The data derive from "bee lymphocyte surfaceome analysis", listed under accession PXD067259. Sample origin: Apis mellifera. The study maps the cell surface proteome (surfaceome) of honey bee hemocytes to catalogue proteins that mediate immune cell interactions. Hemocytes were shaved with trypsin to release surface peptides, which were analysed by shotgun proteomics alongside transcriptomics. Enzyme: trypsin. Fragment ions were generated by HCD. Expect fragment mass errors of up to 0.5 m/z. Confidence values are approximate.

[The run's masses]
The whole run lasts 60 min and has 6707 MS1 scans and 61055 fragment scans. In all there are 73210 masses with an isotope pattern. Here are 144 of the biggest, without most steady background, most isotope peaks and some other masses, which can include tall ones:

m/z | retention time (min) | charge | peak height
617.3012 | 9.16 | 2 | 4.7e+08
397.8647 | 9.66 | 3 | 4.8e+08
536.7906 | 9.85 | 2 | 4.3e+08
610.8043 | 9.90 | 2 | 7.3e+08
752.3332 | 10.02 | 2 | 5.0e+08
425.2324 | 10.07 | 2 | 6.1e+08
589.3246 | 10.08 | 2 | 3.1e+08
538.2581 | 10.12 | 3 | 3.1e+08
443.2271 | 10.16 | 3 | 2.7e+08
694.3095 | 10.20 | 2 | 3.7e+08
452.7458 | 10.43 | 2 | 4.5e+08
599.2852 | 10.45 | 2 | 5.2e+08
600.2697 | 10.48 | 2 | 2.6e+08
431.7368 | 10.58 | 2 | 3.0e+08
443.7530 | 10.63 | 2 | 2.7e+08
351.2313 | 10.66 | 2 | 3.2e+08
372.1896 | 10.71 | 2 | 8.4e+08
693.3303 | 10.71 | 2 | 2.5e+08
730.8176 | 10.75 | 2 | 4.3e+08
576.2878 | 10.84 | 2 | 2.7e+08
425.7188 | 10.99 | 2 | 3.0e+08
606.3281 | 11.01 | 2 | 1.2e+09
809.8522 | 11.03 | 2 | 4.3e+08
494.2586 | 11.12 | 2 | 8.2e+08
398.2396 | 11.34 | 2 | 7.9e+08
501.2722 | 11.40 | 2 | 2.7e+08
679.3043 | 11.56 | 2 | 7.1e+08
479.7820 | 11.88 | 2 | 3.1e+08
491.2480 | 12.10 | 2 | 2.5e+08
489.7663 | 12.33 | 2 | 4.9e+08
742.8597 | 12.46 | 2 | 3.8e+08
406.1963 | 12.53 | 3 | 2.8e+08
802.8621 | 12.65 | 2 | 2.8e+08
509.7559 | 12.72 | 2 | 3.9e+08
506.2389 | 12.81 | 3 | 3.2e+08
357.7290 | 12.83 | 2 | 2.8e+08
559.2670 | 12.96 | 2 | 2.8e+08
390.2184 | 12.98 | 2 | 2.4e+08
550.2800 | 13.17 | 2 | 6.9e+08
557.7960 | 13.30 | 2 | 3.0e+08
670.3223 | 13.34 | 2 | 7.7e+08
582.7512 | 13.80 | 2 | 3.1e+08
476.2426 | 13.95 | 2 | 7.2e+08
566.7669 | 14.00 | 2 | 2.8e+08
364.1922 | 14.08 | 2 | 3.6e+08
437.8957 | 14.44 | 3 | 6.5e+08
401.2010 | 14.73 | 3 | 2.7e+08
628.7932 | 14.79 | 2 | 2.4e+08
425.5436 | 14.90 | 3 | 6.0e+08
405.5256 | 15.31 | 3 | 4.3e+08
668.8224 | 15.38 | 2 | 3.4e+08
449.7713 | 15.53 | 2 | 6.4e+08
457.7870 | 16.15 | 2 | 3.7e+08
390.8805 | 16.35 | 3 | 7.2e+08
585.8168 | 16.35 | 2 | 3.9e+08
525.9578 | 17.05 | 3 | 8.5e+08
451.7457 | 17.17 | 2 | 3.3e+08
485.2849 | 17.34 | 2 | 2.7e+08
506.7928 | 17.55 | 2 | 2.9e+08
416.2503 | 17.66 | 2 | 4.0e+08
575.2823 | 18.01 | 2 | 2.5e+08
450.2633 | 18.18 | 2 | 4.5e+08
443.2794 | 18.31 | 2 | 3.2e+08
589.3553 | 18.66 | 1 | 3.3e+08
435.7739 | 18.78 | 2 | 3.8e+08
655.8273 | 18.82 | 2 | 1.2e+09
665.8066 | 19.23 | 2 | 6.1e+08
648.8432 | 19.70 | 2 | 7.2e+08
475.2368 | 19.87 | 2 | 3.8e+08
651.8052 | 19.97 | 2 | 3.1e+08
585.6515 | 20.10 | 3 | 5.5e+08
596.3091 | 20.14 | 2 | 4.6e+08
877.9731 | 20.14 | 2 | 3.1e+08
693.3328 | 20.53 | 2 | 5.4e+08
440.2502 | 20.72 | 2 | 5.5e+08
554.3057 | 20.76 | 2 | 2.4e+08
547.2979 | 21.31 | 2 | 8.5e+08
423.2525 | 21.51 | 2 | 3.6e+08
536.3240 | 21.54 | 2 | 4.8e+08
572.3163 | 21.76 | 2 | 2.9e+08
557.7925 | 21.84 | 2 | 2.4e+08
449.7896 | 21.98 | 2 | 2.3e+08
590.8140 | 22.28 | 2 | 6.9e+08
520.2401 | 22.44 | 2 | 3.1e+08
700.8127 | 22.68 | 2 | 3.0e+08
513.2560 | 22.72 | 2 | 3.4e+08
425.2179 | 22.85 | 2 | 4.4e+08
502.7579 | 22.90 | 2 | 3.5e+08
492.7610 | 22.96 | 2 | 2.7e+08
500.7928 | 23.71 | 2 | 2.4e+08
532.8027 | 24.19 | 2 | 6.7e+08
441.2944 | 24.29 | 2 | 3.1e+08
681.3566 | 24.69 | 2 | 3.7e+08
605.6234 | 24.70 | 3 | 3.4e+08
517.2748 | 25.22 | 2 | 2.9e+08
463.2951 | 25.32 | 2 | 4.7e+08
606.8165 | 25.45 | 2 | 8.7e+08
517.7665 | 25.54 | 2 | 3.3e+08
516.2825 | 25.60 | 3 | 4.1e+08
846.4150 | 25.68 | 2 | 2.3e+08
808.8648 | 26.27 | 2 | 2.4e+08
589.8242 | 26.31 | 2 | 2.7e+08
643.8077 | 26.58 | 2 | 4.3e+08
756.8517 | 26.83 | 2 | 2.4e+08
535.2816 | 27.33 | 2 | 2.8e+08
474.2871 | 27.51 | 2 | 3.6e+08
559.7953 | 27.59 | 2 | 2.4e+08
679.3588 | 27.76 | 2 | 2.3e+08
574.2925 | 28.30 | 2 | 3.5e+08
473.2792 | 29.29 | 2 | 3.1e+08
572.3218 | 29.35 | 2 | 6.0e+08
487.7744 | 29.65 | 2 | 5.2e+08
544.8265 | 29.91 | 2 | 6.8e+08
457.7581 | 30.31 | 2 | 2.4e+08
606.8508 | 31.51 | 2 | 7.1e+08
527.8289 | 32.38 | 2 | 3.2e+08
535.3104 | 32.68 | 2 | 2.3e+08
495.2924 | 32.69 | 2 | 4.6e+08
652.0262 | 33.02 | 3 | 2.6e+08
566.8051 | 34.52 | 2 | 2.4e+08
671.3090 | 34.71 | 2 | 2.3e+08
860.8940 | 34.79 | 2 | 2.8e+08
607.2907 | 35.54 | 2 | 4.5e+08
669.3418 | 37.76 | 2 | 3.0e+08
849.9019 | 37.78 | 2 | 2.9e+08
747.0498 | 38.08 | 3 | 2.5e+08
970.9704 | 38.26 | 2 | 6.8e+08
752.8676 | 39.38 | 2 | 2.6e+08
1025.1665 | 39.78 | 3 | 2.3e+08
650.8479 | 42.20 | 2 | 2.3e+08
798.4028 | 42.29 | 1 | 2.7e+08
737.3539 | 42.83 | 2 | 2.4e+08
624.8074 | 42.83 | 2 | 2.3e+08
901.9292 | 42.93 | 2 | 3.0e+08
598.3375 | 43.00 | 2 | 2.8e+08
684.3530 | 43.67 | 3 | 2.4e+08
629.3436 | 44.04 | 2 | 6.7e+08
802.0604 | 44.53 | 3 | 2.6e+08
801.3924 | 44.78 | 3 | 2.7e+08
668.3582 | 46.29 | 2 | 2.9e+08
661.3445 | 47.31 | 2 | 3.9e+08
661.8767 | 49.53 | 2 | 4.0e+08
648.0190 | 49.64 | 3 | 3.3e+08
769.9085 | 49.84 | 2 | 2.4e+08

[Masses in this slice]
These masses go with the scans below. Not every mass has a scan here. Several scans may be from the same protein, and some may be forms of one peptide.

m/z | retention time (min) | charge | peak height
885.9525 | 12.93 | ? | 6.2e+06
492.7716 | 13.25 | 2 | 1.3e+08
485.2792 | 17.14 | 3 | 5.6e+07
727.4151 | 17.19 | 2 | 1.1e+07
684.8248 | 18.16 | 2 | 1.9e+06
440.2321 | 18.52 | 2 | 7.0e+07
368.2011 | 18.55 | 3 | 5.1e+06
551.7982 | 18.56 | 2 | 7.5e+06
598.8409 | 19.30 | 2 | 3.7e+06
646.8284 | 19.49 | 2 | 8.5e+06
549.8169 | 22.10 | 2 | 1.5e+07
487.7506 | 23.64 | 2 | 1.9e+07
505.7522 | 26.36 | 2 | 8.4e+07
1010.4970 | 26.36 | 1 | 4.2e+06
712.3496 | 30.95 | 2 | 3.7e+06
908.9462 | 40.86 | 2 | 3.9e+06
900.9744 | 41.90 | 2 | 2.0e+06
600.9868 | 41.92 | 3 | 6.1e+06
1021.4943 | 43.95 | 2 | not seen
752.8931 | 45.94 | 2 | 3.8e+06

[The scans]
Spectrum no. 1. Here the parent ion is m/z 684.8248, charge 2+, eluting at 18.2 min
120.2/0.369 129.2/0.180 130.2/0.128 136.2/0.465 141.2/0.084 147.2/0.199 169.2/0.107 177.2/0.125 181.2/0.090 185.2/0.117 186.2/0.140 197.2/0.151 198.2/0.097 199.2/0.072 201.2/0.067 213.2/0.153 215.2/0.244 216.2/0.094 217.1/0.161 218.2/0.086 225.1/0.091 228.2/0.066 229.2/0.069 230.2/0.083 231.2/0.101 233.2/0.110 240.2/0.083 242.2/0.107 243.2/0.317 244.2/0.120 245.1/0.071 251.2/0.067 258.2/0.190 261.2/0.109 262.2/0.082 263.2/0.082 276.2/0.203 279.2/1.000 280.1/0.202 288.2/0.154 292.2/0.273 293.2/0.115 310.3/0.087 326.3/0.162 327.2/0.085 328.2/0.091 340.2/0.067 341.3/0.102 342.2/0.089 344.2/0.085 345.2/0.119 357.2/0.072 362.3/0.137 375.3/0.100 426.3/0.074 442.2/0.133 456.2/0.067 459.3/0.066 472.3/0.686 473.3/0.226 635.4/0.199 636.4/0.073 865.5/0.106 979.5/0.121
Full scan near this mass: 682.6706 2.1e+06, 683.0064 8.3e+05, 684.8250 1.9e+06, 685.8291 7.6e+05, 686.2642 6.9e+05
Peak identities: y1 +K at 147.2 | y2 +E at 276.2 | y3 +V at 375.3 | y4 +P at 472.3 | y5 +Y at 635.4 | y7 +TE at 865.5 | y8 +N at 979.5 | b3 +GGA at 186.2 | b4 +G at 243.2 | y1-H2O at 129.2 | y2-H2O at 258.2 | y3-H2O at 357.2 | b4-H2O at 225.1 | a4 at 215.2 | a5 at 362.3 | immonium F at 120.2 | immonium Y at 136.2 | y4 M+1 at 473.3 | y5 M+1 at 636.4
Leading candidate: GGAGFNTEYPVEK - confident, 99%
From: Medium-chain specific acyl-CoA dehydrogenase, mitochondrial (408567, A0A7M7R2U7)

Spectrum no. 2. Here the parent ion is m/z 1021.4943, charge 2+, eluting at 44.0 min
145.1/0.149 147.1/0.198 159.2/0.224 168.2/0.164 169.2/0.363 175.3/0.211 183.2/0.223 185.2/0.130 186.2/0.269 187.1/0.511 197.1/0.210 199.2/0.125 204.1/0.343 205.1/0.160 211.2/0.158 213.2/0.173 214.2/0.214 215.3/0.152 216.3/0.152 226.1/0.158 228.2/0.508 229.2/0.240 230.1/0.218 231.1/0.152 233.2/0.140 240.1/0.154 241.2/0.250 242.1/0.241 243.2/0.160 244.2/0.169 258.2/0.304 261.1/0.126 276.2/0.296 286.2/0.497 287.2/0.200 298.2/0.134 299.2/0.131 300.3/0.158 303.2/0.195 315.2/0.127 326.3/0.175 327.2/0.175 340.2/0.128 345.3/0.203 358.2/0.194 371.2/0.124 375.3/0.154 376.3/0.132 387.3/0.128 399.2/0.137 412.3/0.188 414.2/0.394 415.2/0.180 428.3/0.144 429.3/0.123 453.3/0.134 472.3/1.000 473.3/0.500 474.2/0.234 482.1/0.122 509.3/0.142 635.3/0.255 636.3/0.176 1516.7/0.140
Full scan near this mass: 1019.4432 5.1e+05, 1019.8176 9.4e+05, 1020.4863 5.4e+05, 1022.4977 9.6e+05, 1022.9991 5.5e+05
Against scan 1, this peptide measures about 673.34 Da heavier. Recurring here: that scan's y1, y2, y3, y4 and y5.
Peak identities: y1 +K at 147.1 | y2 +E at 276.2 | y3 +V at 375.3 | y4 +P at 472.3 | y5 +Y at 635.3 | b2 +DA at 187.1 | b3 +V at 286.2 | b4 +Q at 414.2 | y3-NH3 at 358.2 | b2-H2O at 169.2 | b5-H2O at 509.3 | a2 at 159.2 | a3 at 258.2
Leading candidate: DAVQIFGGAGFNTEYPVEK - probable, 90%
From: Medium-chain specific acyl-CoA dehydrogenase, mitochondrial (408567, A0A7M7R2U7)

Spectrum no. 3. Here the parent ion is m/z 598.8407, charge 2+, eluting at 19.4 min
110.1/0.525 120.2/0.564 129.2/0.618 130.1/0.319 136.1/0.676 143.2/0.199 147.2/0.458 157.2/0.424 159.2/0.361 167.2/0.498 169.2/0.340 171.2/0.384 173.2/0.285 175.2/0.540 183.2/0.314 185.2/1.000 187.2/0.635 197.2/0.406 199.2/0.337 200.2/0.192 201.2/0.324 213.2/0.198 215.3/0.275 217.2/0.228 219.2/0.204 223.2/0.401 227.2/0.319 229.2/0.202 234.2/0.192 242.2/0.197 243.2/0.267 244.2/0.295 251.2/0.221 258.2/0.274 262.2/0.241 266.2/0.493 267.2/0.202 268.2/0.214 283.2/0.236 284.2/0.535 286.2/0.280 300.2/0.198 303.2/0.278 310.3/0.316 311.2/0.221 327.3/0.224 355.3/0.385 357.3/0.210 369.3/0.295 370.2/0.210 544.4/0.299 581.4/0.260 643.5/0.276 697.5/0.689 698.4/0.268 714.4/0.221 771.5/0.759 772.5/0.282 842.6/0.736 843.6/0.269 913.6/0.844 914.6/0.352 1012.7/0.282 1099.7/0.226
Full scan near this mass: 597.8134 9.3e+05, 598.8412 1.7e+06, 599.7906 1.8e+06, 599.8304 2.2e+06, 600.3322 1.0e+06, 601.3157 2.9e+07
Peak identities: y1 +R at 175.2 | y2 +Q at 303.2 | y5 +GLA at 544.4 | y6 +V at 643.5 | y7 +A at 714.4 | y8 +G at 771.5 | y9 +A at 842.6 | y10 +A at 913.6 | y11 +V at 1012.7 | y12 +S at 1099.7 | b2 +PS at 185.2 | b3 +V at 284.2 | b4 +A at 355.3 | y2-NH3 at 286.2 | y3-NH3 at 357.3 | b2-H2O at 167.2 | b3-H2O at 266.2 | a4 at 327.3 | a2 or y1-H2O at 157.2 | y8 M+1 at 772.5 | y9 M+1 at 843.6 | y10 M+1 at 914.6
Leading candidate: PSVAAGAVGLAQR - confident, 99%
From: Medium-chain specific acyl-CoA dehydrogenase, mitochondrial (408567, A0A7M7R2U7)

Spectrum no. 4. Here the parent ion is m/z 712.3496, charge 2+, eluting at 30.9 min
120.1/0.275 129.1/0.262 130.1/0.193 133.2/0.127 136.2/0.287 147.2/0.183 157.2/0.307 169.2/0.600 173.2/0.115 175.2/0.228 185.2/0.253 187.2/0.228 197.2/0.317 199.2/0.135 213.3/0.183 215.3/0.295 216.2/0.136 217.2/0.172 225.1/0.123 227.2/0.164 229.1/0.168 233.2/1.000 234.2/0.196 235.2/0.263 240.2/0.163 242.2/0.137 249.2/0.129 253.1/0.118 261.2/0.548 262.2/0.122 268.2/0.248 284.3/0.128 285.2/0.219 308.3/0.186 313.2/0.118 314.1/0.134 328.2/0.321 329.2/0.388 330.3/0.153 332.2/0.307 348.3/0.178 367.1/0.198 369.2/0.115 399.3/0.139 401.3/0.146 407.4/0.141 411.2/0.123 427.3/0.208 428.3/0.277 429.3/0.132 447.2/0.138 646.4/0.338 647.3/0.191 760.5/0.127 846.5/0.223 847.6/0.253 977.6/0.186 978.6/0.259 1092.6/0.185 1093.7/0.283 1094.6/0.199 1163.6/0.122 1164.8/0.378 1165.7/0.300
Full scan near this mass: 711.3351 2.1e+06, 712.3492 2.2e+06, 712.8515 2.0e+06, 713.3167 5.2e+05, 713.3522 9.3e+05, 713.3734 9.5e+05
Peak identities: y1 +R at 175.2 | y6 at 646.4 | y8 +SI at 846.5 | y9 +M at 977.6 | y10 +D at 1092.6 | y11 +A at 1163.6 | b2 +M(ox)L at 261.2 | b3 +A at 332.2 | b4 +D at 447.2 | y1-H2O at 157.2 | y2-NH3 at 229.1 | y3-H2O at 329.2 | b3-H2O at 314.1 | a1 at 120.1 | a2 at 233.2
Leading candidate: M(ox)LADMSIGIETAR - confident, 99%
From: Medium-chain specific acyl-CoA dehydrogenase, mitochondrial (408567, A0A7M7R2U7)

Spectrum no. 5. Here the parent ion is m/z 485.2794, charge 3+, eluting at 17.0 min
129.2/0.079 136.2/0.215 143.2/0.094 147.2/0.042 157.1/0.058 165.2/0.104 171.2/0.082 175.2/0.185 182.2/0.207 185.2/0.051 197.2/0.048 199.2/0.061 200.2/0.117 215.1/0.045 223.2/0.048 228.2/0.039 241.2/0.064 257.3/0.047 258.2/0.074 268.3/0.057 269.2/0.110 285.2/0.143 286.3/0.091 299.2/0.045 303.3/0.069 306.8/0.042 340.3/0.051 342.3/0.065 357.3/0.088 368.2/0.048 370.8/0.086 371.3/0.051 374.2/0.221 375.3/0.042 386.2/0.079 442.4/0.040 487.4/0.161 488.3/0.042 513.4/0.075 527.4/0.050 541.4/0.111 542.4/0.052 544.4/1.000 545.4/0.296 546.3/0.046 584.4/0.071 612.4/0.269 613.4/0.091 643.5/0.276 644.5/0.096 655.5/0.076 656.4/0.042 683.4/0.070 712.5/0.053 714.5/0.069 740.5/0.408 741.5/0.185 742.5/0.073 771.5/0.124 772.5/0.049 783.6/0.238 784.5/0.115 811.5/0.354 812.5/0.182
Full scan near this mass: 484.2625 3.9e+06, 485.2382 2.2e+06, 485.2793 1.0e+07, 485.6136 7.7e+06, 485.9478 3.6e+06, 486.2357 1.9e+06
Relative to scan 3, the neutral mass is about 257.15 Da heavier. Shared peaks include scan 3's y1, y2, y5, y6, y7 and y8. Shifted by that mass: scan 3's b2 to 442.4 (b4 here), b3 to 541.4 (b5 here), b4 to 612.4 (b6 here).
Peak identities: y1 +R at 175.2 | y2 +Q at 303.3 | y3 +A at 374.2 | y4 +L at 487.4 | y5 +G at 544.4 | y6 +V at 643.5 | y7 +A at 714.5 | y8 +G at 771.5 | b2 +TR at 258.2 | b4 +PS at 442.4 | b5 +V at 541.4 | b6 +A at 612.4 | b6++ at 306.8 | b7 +A at 683.4 | b7++ at 342.3 | b8 +G at 740.5 | b8++ at 370.8 | b9 +A at 811.5 | y1-H2O at 157.1 | y2-H2O at 285.2 | y3-NH3 at 357.3 | y5-NH3 at 527.4 | b2-NH3 at 241.2 | y3 M+1 at 375.3 | y4 M+1 at 488.3 | b5 M+1 at 542.4 | y5 M+1 at 545.4 | b6 M+1 at 613.4 | y6 M+1 at 644.5 | b8 M+1 at 741.5 | y8 M+1 at 772.5 | b9 M+1 at 812.5
Leading candidate: TRPSVAAGAVGLAQR - confident, 99%
From: Medium-chain specific acyl-CoA dehydrogenase, mitochondrial (408567, A0A7M7R2U7)

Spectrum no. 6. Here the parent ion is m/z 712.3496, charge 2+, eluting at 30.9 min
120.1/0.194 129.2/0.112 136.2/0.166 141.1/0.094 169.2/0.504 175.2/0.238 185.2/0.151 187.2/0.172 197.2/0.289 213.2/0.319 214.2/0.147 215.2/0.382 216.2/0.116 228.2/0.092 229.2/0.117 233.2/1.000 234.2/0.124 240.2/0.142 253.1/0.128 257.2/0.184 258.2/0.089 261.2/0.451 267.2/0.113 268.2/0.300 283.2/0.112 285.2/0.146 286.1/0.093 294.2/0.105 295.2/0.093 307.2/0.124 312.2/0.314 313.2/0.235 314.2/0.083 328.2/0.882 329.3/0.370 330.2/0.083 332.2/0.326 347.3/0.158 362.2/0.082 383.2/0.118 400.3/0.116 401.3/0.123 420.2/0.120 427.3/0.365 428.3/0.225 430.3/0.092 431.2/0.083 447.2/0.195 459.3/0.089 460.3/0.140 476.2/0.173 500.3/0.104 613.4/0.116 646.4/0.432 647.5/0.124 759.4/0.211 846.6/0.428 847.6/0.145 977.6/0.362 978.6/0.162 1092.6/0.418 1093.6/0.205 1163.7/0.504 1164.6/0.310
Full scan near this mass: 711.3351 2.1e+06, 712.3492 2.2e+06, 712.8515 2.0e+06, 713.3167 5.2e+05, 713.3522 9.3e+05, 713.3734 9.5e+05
Same precursor as scan 4 and at about the same time. Shared peaks include that scan's b3, b4, y1, y6, y8, y9, y10 and y11.
Peak identities: y1 +R at 175.2 | y3 +TA at 347.3 | y4 +E at 476.2 | y6 +GI at 646.4 | y7 +I at 759.4 | y8 +S at 846.6 | y9 +M at 977.6 | y10 +D at 1092.6 | y11 +A at 1163.7 | b2 +M(ox)L at 261.2 | b3 +A at 332.2 | b4 +D at 447.2 | y2-H2O at 228.2 | y2-NH3 at 229.2 | y4-NH3 at 459.3 | a1 at 120.1 | a2 at 233.2 | y6 M+1 at 647.5 | y8 M+1 at 847.6 | y9 M+1 at 978.6 | y10 M+1 at 1093.6 | y11 M+1 at 1164.6
Leading candidate: M(ox)LADMSIGIETAR - confident, 99%
From: Medium-chain specific acyl-CoA dehydrogenase, mitochondrial (408567, A0A7M7R2U7)

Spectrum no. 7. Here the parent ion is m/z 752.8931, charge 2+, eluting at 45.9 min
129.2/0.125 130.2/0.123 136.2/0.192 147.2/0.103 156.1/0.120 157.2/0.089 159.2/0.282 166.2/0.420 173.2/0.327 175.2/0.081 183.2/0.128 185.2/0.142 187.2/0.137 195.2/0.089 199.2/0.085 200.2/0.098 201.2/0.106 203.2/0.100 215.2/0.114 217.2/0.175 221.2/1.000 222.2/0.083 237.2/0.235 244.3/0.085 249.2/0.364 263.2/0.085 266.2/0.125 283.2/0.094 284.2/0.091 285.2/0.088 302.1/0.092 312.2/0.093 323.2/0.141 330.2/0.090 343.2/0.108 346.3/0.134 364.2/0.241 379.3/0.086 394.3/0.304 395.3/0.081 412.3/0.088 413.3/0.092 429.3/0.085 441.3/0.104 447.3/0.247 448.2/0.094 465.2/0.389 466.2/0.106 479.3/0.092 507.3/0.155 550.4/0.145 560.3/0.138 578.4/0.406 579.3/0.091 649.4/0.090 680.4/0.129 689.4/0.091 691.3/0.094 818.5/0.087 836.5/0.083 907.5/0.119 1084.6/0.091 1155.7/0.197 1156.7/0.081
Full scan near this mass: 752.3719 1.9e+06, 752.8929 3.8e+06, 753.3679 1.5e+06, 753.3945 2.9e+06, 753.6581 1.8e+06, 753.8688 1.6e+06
Peak identities: y1 +F at 166.2 | y2 +A at 237.2 | b2 +TF at 249.2 | b3 +D at 364.2 | b4 +T at 465.2 | b5 +I at 578.4 | b6 +I at 691.3 | b10 at 1084.6 | b11 +A at 1155.7 | b3-H2O at 346.3 | b4-H2O at 447.3 | b5-H2O at 560.3 | a2 at 221.2 | a5 at 550.4 | b4-H2O M+1 at 448.2 | b4 M+1 at 466.2 | b5 M+1 at 579.3 | b11 M+1 at 1156.7
Leading candidate: TFDTIIAGHQAIAF - confident, 99%
From: Medium-chain specific acyl-CoA dehydrogenase, mitochondrial (408567, A0A7M7R2U7)

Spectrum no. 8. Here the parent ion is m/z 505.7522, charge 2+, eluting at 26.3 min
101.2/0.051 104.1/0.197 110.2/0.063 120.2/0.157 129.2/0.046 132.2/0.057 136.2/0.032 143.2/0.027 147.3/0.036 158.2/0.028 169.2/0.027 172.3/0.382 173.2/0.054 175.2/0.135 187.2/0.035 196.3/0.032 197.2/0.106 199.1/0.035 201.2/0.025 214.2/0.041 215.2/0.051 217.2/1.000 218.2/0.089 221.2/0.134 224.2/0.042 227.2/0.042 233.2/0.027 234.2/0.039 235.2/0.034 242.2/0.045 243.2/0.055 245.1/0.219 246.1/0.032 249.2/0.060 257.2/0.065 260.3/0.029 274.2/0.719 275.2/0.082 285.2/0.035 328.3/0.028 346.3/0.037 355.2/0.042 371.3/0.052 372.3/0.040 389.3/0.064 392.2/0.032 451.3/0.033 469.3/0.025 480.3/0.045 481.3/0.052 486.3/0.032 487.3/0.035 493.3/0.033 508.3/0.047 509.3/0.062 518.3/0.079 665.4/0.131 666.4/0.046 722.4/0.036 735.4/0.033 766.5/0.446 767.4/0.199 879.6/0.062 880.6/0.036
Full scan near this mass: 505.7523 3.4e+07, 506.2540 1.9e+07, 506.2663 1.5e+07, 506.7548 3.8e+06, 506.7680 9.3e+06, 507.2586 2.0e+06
Peak identities: y1 +R at 175.2 | y2 +V at 274.2 | y3 +D at 389.3 | y4 +E at 518.3 | y5 +F at 665.4 | y6 +T at 766.5 | y7 +I at 879.6 | b2 +MI at 245.1 | b3 +T at 346.3 | b4 +F at 493.3 | y1-NH3 at 158.2 | y3-H2O at 371.3 | b2-H2O at 227.2 | b3-H2O at 328.3 | a2 at 217.2 | immonium F at 120.2 | y5 M+1 at 666.4 | y6 M+1 at 767.4 | y7 M+1 at 880.6
Leading candidate: MITFEDVR - confident, 99%
From: Medium-chain specific acyl-CoA dehydrogenase, mitochondrial (408567, A0A7M7R2U7)

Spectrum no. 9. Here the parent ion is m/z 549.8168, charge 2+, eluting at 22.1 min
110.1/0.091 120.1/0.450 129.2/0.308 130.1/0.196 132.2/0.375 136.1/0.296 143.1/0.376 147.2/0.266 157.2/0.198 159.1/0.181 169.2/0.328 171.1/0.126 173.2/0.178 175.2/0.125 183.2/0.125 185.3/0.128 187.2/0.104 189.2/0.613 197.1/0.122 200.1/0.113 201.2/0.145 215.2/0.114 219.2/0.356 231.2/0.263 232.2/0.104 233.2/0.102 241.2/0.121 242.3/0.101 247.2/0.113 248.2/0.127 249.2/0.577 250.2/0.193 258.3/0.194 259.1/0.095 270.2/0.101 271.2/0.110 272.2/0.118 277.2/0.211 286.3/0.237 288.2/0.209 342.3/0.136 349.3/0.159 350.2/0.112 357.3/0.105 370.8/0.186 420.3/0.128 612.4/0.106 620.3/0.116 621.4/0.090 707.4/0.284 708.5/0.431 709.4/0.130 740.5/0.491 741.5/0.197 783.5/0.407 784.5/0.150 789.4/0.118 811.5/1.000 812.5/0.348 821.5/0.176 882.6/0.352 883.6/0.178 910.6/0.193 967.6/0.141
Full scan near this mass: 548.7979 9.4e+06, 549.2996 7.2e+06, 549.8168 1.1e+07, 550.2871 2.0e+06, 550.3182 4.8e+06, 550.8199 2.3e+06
Compared with scan 5, this peptide measures about 355.20 Da lighter. Shared peaks include that scan's b2, b6, b8 and b9. Shifted by that mass: that scan's y4 to 132.2 (y1 here), y5 to 189.2 (y2 here), y6 to 288.2 (y3 here).
Peak identities: y1 +L at 132.2 | y2 +G at 189.2 | y3 +V at 288.2 | b2 +TR at 258.3 | b6 at 612.4 | b8 +AG at 740.5 | b9 +A at 811.5 | b10 +V at 910.6 | b11 +G at 967.6 | b2-NH3 at 241.2 | b7++ or y4-NH3 at 342.3 | b8 M+1 at 741.5 | b9 M+1 at 812.5
Leading candidate: TRPSVAAGAVGL - confident, 99%
From: Medium-chain specific acyl-CoA dehydrogenase, mitochondrial (408567, A0A7M7R2U7)

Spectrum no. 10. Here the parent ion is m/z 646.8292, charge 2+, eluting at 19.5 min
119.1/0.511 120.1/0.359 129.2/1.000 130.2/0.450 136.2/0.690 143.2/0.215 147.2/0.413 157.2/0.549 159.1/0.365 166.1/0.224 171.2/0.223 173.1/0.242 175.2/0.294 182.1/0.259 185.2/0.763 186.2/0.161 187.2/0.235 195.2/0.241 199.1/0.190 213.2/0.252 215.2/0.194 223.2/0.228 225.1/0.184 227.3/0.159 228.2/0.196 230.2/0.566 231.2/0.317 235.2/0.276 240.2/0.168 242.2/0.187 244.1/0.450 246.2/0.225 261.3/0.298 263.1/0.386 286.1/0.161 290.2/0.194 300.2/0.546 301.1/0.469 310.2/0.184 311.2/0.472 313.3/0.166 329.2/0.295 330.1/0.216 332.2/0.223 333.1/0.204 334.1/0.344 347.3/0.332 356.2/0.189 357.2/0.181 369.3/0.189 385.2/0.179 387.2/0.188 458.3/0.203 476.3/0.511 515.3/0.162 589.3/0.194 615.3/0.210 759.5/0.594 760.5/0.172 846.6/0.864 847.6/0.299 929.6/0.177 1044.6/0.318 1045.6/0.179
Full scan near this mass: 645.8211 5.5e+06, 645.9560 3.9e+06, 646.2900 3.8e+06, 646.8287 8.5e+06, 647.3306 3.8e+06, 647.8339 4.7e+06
Against scan 6, the neutral mass is about 131.04 Da lighter. Shared peaks include scan 6's y1, y3, y4, y7 and y8.
Peak identities: y1 +R at 175.2 | y2 +A at 246.2 | y3 +T at 347.3 | y4 +E at 476.3 | y5 +I at 589.3 | y7 +IG at 759.5 | y8 +S at 846.6 | b2 +LA at 185.2 | b3 +D at 300.2 | y2-H2O at 228.2 | y3-H2O at 329.2 | y4-H2O at 458.3 | a2 or y1-H2O at 157.2 | y7 M+1 at 760.5 | y8 M+1 at 847.6
Leading candidate: LADM(ox)SIGIETAR - confident, 99%
From: Medium-chain specific acyl-CoA dehydrogenase, mitochondrial (408567, A0A7M7R2U7)

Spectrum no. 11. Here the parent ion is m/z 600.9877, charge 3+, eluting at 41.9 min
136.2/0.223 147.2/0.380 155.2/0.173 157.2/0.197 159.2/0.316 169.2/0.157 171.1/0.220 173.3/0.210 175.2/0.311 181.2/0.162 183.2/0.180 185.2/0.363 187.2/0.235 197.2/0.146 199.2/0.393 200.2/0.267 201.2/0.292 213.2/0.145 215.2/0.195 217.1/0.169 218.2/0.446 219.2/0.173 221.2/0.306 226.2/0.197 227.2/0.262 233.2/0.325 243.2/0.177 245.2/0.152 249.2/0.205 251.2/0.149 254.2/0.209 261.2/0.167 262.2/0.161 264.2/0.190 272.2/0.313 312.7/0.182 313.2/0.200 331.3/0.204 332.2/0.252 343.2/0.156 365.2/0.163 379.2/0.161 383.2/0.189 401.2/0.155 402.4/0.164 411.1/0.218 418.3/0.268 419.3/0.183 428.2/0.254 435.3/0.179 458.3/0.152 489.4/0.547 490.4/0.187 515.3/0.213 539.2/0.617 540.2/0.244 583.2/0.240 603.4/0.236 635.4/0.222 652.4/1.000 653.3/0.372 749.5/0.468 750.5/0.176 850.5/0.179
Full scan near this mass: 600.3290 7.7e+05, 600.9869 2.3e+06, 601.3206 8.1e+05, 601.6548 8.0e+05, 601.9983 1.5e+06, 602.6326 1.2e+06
Peak identities: y1 +K at 147.2 | y2 +A at 218.2 | y3 +I at 331.3 | y4 +S at 418.3 | y5 +A at 489.4 | y7 +FL at 749.5 | b2 +AS at 159.2 | b4 +DH at 411.1 | b5 +Q at 539.2 | b6 +L at 652.4 | y2-NH3 at 201.2 | a4 at 383.2 | b8 or y8 at 850.5 | y5 M+1 at 490.4 | b5 M+1 at 540.2 | b6 M+1 at 653.3 | y7 M+1 at 750.5
Leading candidate: ASDHQLPTTTFLASIAK - confident, 99%
From: Medium-chain specific acyl-CoA dehydrogenase, mitochondrial (408567, A0A7M7R2U7)

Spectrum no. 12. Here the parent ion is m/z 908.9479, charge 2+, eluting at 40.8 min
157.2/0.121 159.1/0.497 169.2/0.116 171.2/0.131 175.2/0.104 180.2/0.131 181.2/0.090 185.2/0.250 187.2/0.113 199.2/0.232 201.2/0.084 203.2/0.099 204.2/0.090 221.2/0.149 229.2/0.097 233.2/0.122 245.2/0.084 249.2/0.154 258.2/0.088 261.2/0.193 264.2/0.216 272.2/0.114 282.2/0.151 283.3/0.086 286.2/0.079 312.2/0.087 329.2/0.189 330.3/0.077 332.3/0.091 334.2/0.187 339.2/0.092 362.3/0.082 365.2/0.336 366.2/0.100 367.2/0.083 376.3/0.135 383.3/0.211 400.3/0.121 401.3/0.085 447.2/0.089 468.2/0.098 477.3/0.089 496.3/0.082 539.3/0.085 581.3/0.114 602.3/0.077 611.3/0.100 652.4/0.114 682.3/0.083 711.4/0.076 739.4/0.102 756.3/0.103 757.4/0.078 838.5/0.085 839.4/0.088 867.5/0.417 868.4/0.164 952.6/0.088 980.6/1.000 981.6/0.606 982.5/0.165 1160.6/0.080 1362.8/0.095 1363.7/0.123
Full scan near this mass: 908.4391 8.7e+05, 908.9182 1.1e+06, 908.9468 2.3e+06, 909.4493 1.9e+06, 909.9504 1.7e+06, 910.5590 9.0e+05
Peak identities: b3 +AAW at 329.2 | b4 +A at 400.3 | b6 +SD at 602.3 | b7 +H at 739.4 | b8 +Q at 867.5 | b9 +L at 980.6 | y3-H2O at 272.2 | b11-H2O at 1160.6 | b13-H2O at 1362.8 | b13-NH3 at 1363.7 | a7 at 711.4 | immonium W at 159.1 | b8 M+1 at 868.4 | b9 M+1 at 981.6
Leading candidate: AAWASDHQLPTTTFLAS - likely, 80% / none of these - unlikely, 20%
From: Medium-chain specific acyl-CoA dehydrogenase, mitochondrial (408567, A0A7M7R2U7), if the peptide is right

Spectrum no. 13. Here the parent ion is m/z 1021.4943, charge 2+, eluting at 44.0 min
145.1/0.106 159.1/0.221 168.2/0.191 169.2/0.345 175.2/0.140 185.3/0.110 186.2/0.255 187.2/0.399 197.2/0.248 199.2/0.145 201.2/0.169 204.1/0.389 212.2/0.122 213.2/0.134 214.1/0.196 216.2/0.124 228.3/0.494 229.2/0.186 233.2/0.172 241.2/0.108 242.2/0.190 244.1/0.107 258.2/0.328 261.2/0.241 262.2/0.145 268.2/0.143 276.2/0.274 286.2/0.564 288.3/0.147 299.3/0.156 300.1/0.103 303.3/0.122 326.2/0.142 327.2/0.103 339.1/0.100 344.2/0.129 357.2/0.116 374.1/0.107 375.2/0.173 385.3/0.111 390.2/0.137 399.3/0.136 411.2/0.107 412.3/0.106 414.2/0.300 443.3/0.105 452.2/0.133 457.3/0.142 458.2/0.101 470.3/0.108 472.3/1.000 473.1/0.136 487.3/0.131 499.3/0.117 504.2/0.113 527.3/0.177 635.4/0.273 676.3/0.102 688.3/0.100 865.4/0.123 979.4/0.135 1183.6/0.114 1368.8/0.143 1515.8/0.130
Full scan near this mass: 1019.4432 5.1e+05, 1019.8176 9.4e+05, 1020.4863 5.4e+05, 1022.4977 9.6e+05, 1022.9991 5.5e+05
Same precursor as scan 2 and at about the same time. Recurring here: scan 2's b2, b3, b4, y2, y3, y4 and y5.
Peak identities: y2 +EK at 276.2 | y3 +V at 375.2 | y4 +P at 472.3 | y5 +Y at 635.4 | y7 +TE at 865.4 | y8 +N at 979.4 | y10 +GF at 1183.6 | y13 +GGA at 1368.8 | y14 +F at 1515.8 | b2 +DA at 187.2 | b3 +V at 286.2 | b4 +Q at 414.2 | b5 +I at 527.3 | b2-H2O at 169.2 | b3-H2O at 268.2 | a2 at 159.1 | a3 at 258.2 | a5 at 499.3
Leading candidate: DAVQIFGGAGFNTEYPVEK - confident, 99%
From: Medium-chain specific acyl-CoA dehydrogenase, mitochondrial (408567, A0A7M7R2U7)

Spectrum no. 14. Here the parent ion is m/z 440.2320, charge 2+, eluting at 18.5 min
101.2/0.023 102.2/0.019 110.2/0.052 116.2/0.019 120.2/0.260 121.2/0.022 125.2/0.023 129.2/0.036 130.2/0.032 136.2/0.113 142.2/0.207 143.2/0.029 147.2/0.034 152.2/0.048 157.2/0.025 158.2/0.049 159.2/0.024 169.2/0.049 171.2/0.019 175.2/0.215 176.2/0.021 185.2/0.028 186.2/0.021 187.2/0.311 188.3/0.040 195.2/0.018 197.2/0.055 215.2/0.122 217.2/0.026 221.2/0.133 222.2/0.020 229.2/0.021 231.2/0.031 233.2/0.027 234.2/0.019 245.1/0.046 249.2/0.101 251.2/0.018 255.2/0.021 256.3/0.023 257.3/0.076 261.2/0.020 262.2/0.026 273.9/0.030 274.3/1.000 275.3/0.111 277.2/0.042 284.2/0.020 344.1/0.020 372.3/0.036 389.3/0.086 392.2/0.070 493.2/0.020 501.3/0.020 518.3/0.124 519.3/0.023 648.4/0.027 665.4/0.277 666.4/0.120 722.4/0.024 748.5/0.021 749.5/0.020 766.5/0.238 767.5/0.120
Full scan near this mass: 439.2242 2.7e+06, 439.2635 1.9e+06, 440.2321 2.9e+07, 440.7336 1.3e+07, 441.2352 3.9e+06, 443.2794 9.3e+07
Against scan 8, the neutral mass is about 131.04 Da lighter. Recurring here: that scan's y1, y2, y3, y4, y5 and y6. Shifted by that mass: that scan's b3 to 215.2 (b2 here).
Peak identities: y1 +R at 175.2 | y2 +V at 274.3 | y3 +D at 389.3 | y4 +E at 518.3 | y5 +F at 665.4 | y6 +T at 766.5 | b2 +IT at 215.2 | y1-H2O at 157.2 | y1-NH3 at 158.2 | y2-H2O at 256.3 | y2-NH3 at 257.3 | y3-NH3 at 372.3 | y5-NH3 at 648.4 | y6-H2O at 748.5 | b2-H2O at 197.2 | a2 at 187.2 | immonium F at 120.2 | y4 M+1 at 519.3 | y5 M+1 at 666.4 | y6 M+1 at 767.5
Leading candidate: ITFEDVR - confident, 99%
From: Medium-chain specific acyl-CoA dehydrogenase, mitochondrial (408567, A0A7M7R2U7)

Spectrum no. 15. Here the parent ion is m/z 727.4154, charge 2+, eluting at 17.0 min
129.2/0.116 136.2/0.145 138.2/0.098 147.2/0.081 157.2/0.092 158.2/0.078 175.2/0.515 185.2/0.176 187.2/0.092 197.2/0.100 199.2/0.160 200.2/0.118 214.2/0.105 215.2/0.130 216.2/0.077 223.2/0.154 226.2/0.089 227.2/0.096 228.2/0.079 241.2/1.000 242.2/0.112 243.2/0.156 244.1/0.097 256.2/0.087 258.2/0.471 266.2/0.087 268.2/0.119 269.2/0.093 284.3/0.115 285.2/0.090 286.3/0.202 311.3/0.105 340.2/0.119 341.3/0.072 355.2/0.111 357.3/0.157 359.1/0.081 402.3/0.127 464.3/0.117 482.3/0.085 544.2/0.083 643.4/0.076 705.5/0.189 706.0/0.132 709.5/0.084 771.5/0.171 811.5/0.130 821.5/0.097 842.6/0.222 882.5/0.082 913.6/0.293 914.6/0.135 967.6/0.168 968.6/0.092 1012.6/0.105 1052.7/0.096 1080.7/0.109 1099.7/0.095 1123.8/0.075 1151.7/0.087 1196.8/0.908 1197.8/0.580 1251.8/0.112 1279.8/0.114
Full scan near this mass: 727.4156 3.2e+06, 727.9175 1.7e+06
Same neutral mass as scan 5, at another charge and at about the same time. Shared peaks include scan 5's b2, b9, y1, y6 and y8.
Peak identities: y1 +R at 175.2 | y6 at 643.4 | y8 +GA at 771.5 | y9 +A at 842.6 | y10 +A at 913.6 | y11 +V at 1012.6 | y12 +S at 1099.7 | y13 +P at 1196.8 | b2 +TR at 258.2 | b3 +P at 355.2 | b9 at 811.5 | b11 +VG at 967.6 | b12 +L at 1080.7 | b13 +A at 1151.7 | b14 +Q at 1279.8 | y1-H2O at 157.2 | y2-NH3 at 286.3 | y3-NH3 at 357.3 | b2-NH3 at 241.2 | a12 at 1052.7 | a13 at 1123.8 | a14 at 1251.8 | y10 M+1 at 914.6 | b11 M+1 at 968.6 | y13 M+1 at 1197.8
Leading candidate: TRPSVAAGAVGLAQR - confident, 99%
From: Medium-chain specific acyl-CoA dehydrogenase, mitochondrial (408567, A0A7M7R2U7)

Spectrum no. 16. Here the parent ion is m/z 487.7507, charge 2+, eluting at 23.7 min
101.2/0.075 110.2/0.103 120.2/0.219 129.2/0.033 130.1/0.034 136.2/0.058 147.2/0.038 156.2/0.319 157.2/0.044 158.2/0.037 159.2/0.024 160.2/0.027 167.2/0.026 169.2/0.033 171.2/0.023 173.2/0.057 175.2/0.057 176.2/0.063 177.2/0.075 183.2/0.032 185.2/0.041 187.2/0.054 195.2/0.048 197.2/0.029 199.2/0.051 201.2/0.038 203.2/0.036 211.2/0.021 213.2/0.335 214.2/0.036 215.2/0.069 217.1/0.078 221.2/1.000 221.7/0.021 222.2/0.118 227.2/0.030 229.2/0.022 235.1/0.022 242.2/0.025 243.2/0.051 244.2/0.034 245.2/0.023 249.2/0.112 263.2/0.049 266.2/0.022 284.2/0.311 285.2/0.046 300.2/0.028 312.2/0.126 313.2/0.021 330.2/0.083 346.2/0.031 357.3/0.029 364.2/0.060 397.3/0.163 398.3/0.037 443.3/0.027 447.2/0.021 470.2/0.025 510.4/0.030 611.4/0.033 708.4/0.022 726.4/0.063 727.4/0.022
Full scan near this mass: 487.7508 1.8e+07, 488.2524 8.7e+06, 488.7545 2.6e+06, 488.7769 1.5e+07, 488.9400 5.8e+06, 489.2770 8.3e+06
Peak identities: y1 +H at 156.2 | y2 +G at 213.2 | y3 +A at 284.2 | y4 +I at 397.3 | y5 +I at 510.4 | y6 +T at 611.4 | y7 +D at 726.4 | b2 +TF at 249.2 | b3 +D at 364.2 | y2-H2O at 195.2 | y3-H2O at 266.2 | y7-H2O at 708.4 | b3-H2O at 346.2 | b4-H2O at 447.2 | a2 at 221.2 | immonium H at 110.2 | immonium F at 120.2 | y4 M+1 at 398.3 | y7 M+1 at 727.4
Leading candidate: TFDTIIAGH - confident, 99%
From: Medium-chain specific acyl-CoA dehydrogenase, mitochondrial (408567, A0A7M7R2U7)

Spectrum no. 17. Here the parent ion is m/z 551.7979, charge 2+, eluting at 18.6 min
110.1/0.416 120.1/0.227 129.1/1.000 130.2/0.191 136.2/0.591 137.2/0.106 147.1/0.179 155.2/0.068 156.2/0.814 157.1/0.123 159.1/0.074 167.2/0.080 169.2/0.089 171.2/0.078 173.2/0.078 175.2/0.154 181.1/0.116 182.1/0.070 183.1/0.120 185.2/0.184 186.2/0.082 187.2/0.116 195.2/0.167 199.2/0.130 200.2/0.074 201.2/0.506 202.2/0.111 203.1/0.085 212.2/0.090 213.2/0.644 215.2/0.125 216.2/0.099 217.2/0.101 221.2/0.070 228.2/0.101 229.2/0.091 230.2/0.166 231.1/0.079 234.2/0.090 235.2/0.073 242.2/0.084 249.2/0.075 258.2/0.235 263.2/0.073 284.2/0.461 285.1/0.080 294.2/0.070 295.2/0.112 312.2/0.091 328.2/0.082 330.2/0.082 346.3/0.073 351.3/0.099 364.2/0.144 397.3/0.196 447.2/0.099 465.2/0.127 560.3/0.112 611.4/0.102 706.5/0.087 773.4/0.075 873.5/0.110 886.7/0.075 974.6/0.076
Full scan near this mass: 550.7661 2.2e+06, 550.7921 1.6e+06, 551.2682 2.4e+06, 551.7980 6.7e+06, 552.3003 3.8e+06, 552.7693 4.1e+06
Against scan 16, the neutral mass is about 128.09 Da heavier. The peaks in common include scan 16's y1, y2, y3, y4 and y6.
Peak identities: y1 +H at 156.2 | y2 +G at 213.2 | y3 +A at 284.2 | y4 +I at 397.3 | y6 +TI at 611.4 | y8 +FD at 873.5 | y9 +T at 974.6 | b2 +KT at 230.2 | b6 at 706.5 | y2-H2O at 195.2 | b2-H2O at 212.2 | immonium H at 110.1 | immonium F at 120.1
Leading candidate: KTFDTIIAGH - confident, 99%
From: Medium-chain specific acyl-CoA dehydrogenase, mitochondrial (408567, A0A7M7R2U7)

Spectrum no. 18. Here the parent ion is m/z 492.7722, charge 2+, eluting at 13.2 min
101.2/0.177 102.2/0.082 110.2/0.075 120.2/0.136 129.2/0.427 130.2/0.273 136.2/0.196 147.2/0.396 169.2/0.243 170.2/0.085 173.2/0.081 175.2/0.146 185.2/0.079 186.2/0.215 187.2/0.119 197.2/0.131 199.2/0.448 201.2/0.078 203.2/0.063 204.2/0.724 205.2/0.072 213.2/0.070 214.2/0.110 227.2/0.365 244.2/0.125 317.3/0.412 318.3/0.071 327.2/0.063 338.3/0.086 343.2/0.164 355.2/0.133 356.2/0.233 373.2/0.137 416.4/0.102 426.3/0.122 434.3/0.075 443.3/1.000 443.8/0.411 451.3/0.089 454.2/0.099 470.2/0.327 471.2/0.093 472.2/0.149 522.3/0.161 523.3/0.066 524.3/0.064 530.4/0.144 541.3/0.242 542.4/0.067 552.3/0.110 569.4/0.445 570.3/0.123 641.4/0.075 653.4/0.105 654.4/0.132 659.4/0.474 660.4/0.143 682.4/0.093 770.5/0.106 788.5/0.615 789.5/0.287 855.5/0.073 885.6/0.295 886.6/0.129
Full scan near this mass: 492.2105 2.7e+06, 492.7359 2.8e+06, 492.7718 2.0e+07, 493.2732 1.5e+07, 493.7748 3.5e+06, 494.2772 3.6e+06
Peak identities: y1 +K at 147.2 | y2 +G at 204.2 | y3 +L at 317.3 | y4 +V at 416.4 | y5 +N at 530.4 | y6 +E at 659.4 | y7 +E at 788.5 | y8 +P at 885.6 | y8++ at 443.3 | b2 +VP at 197.2 | b5 +EEN at 569.4 | y1-H2O at 129.2 | y2-H2O at 186.2 | y6-H2O at 641.4 | y7-H2O at 770.5 | y8-H2O++ at 434.3 | b5-NH3 at 552.3 | a2 at 169.2 | a5 at 541.3 | b5 M+1 at 570.3 | y6 M+1 at 660.4 | y7 M+1 at 789.5 | y8 M+1 at 886.6
Leading candidate: VPEENVLGK - confident, 99%
From: Medium-chain specific acyl-CoA dehydrogenase, mitochondrial (408567, A0A7M7R2U7)

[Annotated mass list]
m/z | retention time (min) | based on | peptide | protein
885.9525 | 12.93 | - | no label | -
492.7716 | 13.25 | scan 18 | VPEENVLGK | Medium-chain specific acyl-CoA dehydrogenase, mitochondrial (A0A7M7R2U7)
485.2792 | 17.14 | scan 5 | TRPSVAAGAVGLAQR | Medium-chain specific acyl-CoA dehydrogenase, mitochondrial (A0A7M7R2U7)
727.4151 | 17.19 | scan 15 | TRPSVAAGAVGLAQR | Medium-chain specific acyl-CoA dehydrogenase, mitochondrial (A0A7M7R2U7)
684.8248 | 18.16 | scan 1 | GGAGFNTEYPVEK | Medium-chain specific acyl-CoA dehydrogenase, mitochondrial (A0A7M7R2U7)
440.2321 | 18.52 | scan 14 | ITFEDVR | Medium-chain specific acyl-CoA dehydrogenase, mitochondrial (A0A7M7R2U7)
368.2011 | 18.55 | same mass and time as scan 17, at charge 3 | KTFDTIIAGH | Medium-chain specific acyl-CoA dehydrogenase, mitochondrial (A0A7M7R2U7)
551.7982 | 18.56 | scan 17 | KTFDTIIAGH | Medium-chain specific acyl-CoA dehydrogenase, mitochondrial (A0A7M7R2U7)
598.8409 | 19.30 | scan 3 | PSVAAGAVGLAQR | Medium-chain specific acyl-CoA dehydrogenase, mitochondrial (A0A7M7R2U7)
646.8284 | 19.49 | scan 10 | LADM(ox)SIGIETAR | Medium-chain specific acyl-CoA dehydrogenase, mitochondrial (A0A7M7R2U7)
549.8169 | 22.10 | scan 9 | TRPSVAAGAVGL | Medium-chain specific acyl-CoA dehydrogenase, mitochondrial (A0A7M7R2U7)
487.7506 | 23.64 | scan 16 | TFDTIIAGH | Medium-chain specific acyl-CoA dehydrogenase, mitochondrial (A0A7M7R2U7)
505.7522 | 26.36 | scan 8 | MITFEDVR | Medium-chain specific acyl-CoA dehydrogenase, mitochondrial (A0A7M7R2U7)
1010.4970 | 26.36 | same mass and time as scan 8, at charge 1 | MITFEDVR | Medium-chain specific acyl-CoA dehydrogenase, mitochondrial (A0A7M7R2U7)
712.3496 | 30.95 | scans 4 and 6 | M(ox)LADMSIGIETAR | Medium-chain specific acyl-CoA dehydrogenase, mitochondrial (A0A7M7R2U7)
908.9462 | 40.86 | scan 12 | AAWASDHQLPTTTFLAS (uncertain) | Medium-chain specific acyl-CoA dehydrogenase, mitochondrial (A0A7M7R2U7), if the peptide is right
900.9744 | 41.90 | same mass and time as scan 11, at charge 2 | ASDHQLPTTTFLASIAK | Medium-chain specific acyl-CoA dehydrogenase, mitochondrial (A0A7M7R2U7)
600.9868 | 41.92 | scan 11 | ASDHQLPTTTFLASIAK | Medium-chain specific acyl-CoA dehydrogenase, mitochondrial (A0A7M7R2U7)
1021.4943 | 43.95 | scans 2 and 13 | DAVQIFGGAGFNTEYPVEK | Medium-chain specific acyl-CoA dehydrogenase, mitochondrial (A0A7M7R2U7)
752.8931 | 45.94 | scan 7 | TFDTIIAGHQAIAF | Medium-chain specific acyl-CoA dehydrogenase, mitochondrial (A0A7M7R2U7)

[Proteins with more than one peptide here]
- Scans 1, 2, 3, 4, 5, 6, 7, 8, 9, 10, 11, 13, 14, 15, 16, 17 and 18: 14 peptides of Medium-chain specific acyl-CoA dehydrogenase, mitochondrial (408567, A0A7M7R2U7). These scans cover residues 244-260, 275-289, 302-329, 338-354 and 367-385 of its 417 residues. Scan 12 may belong here too.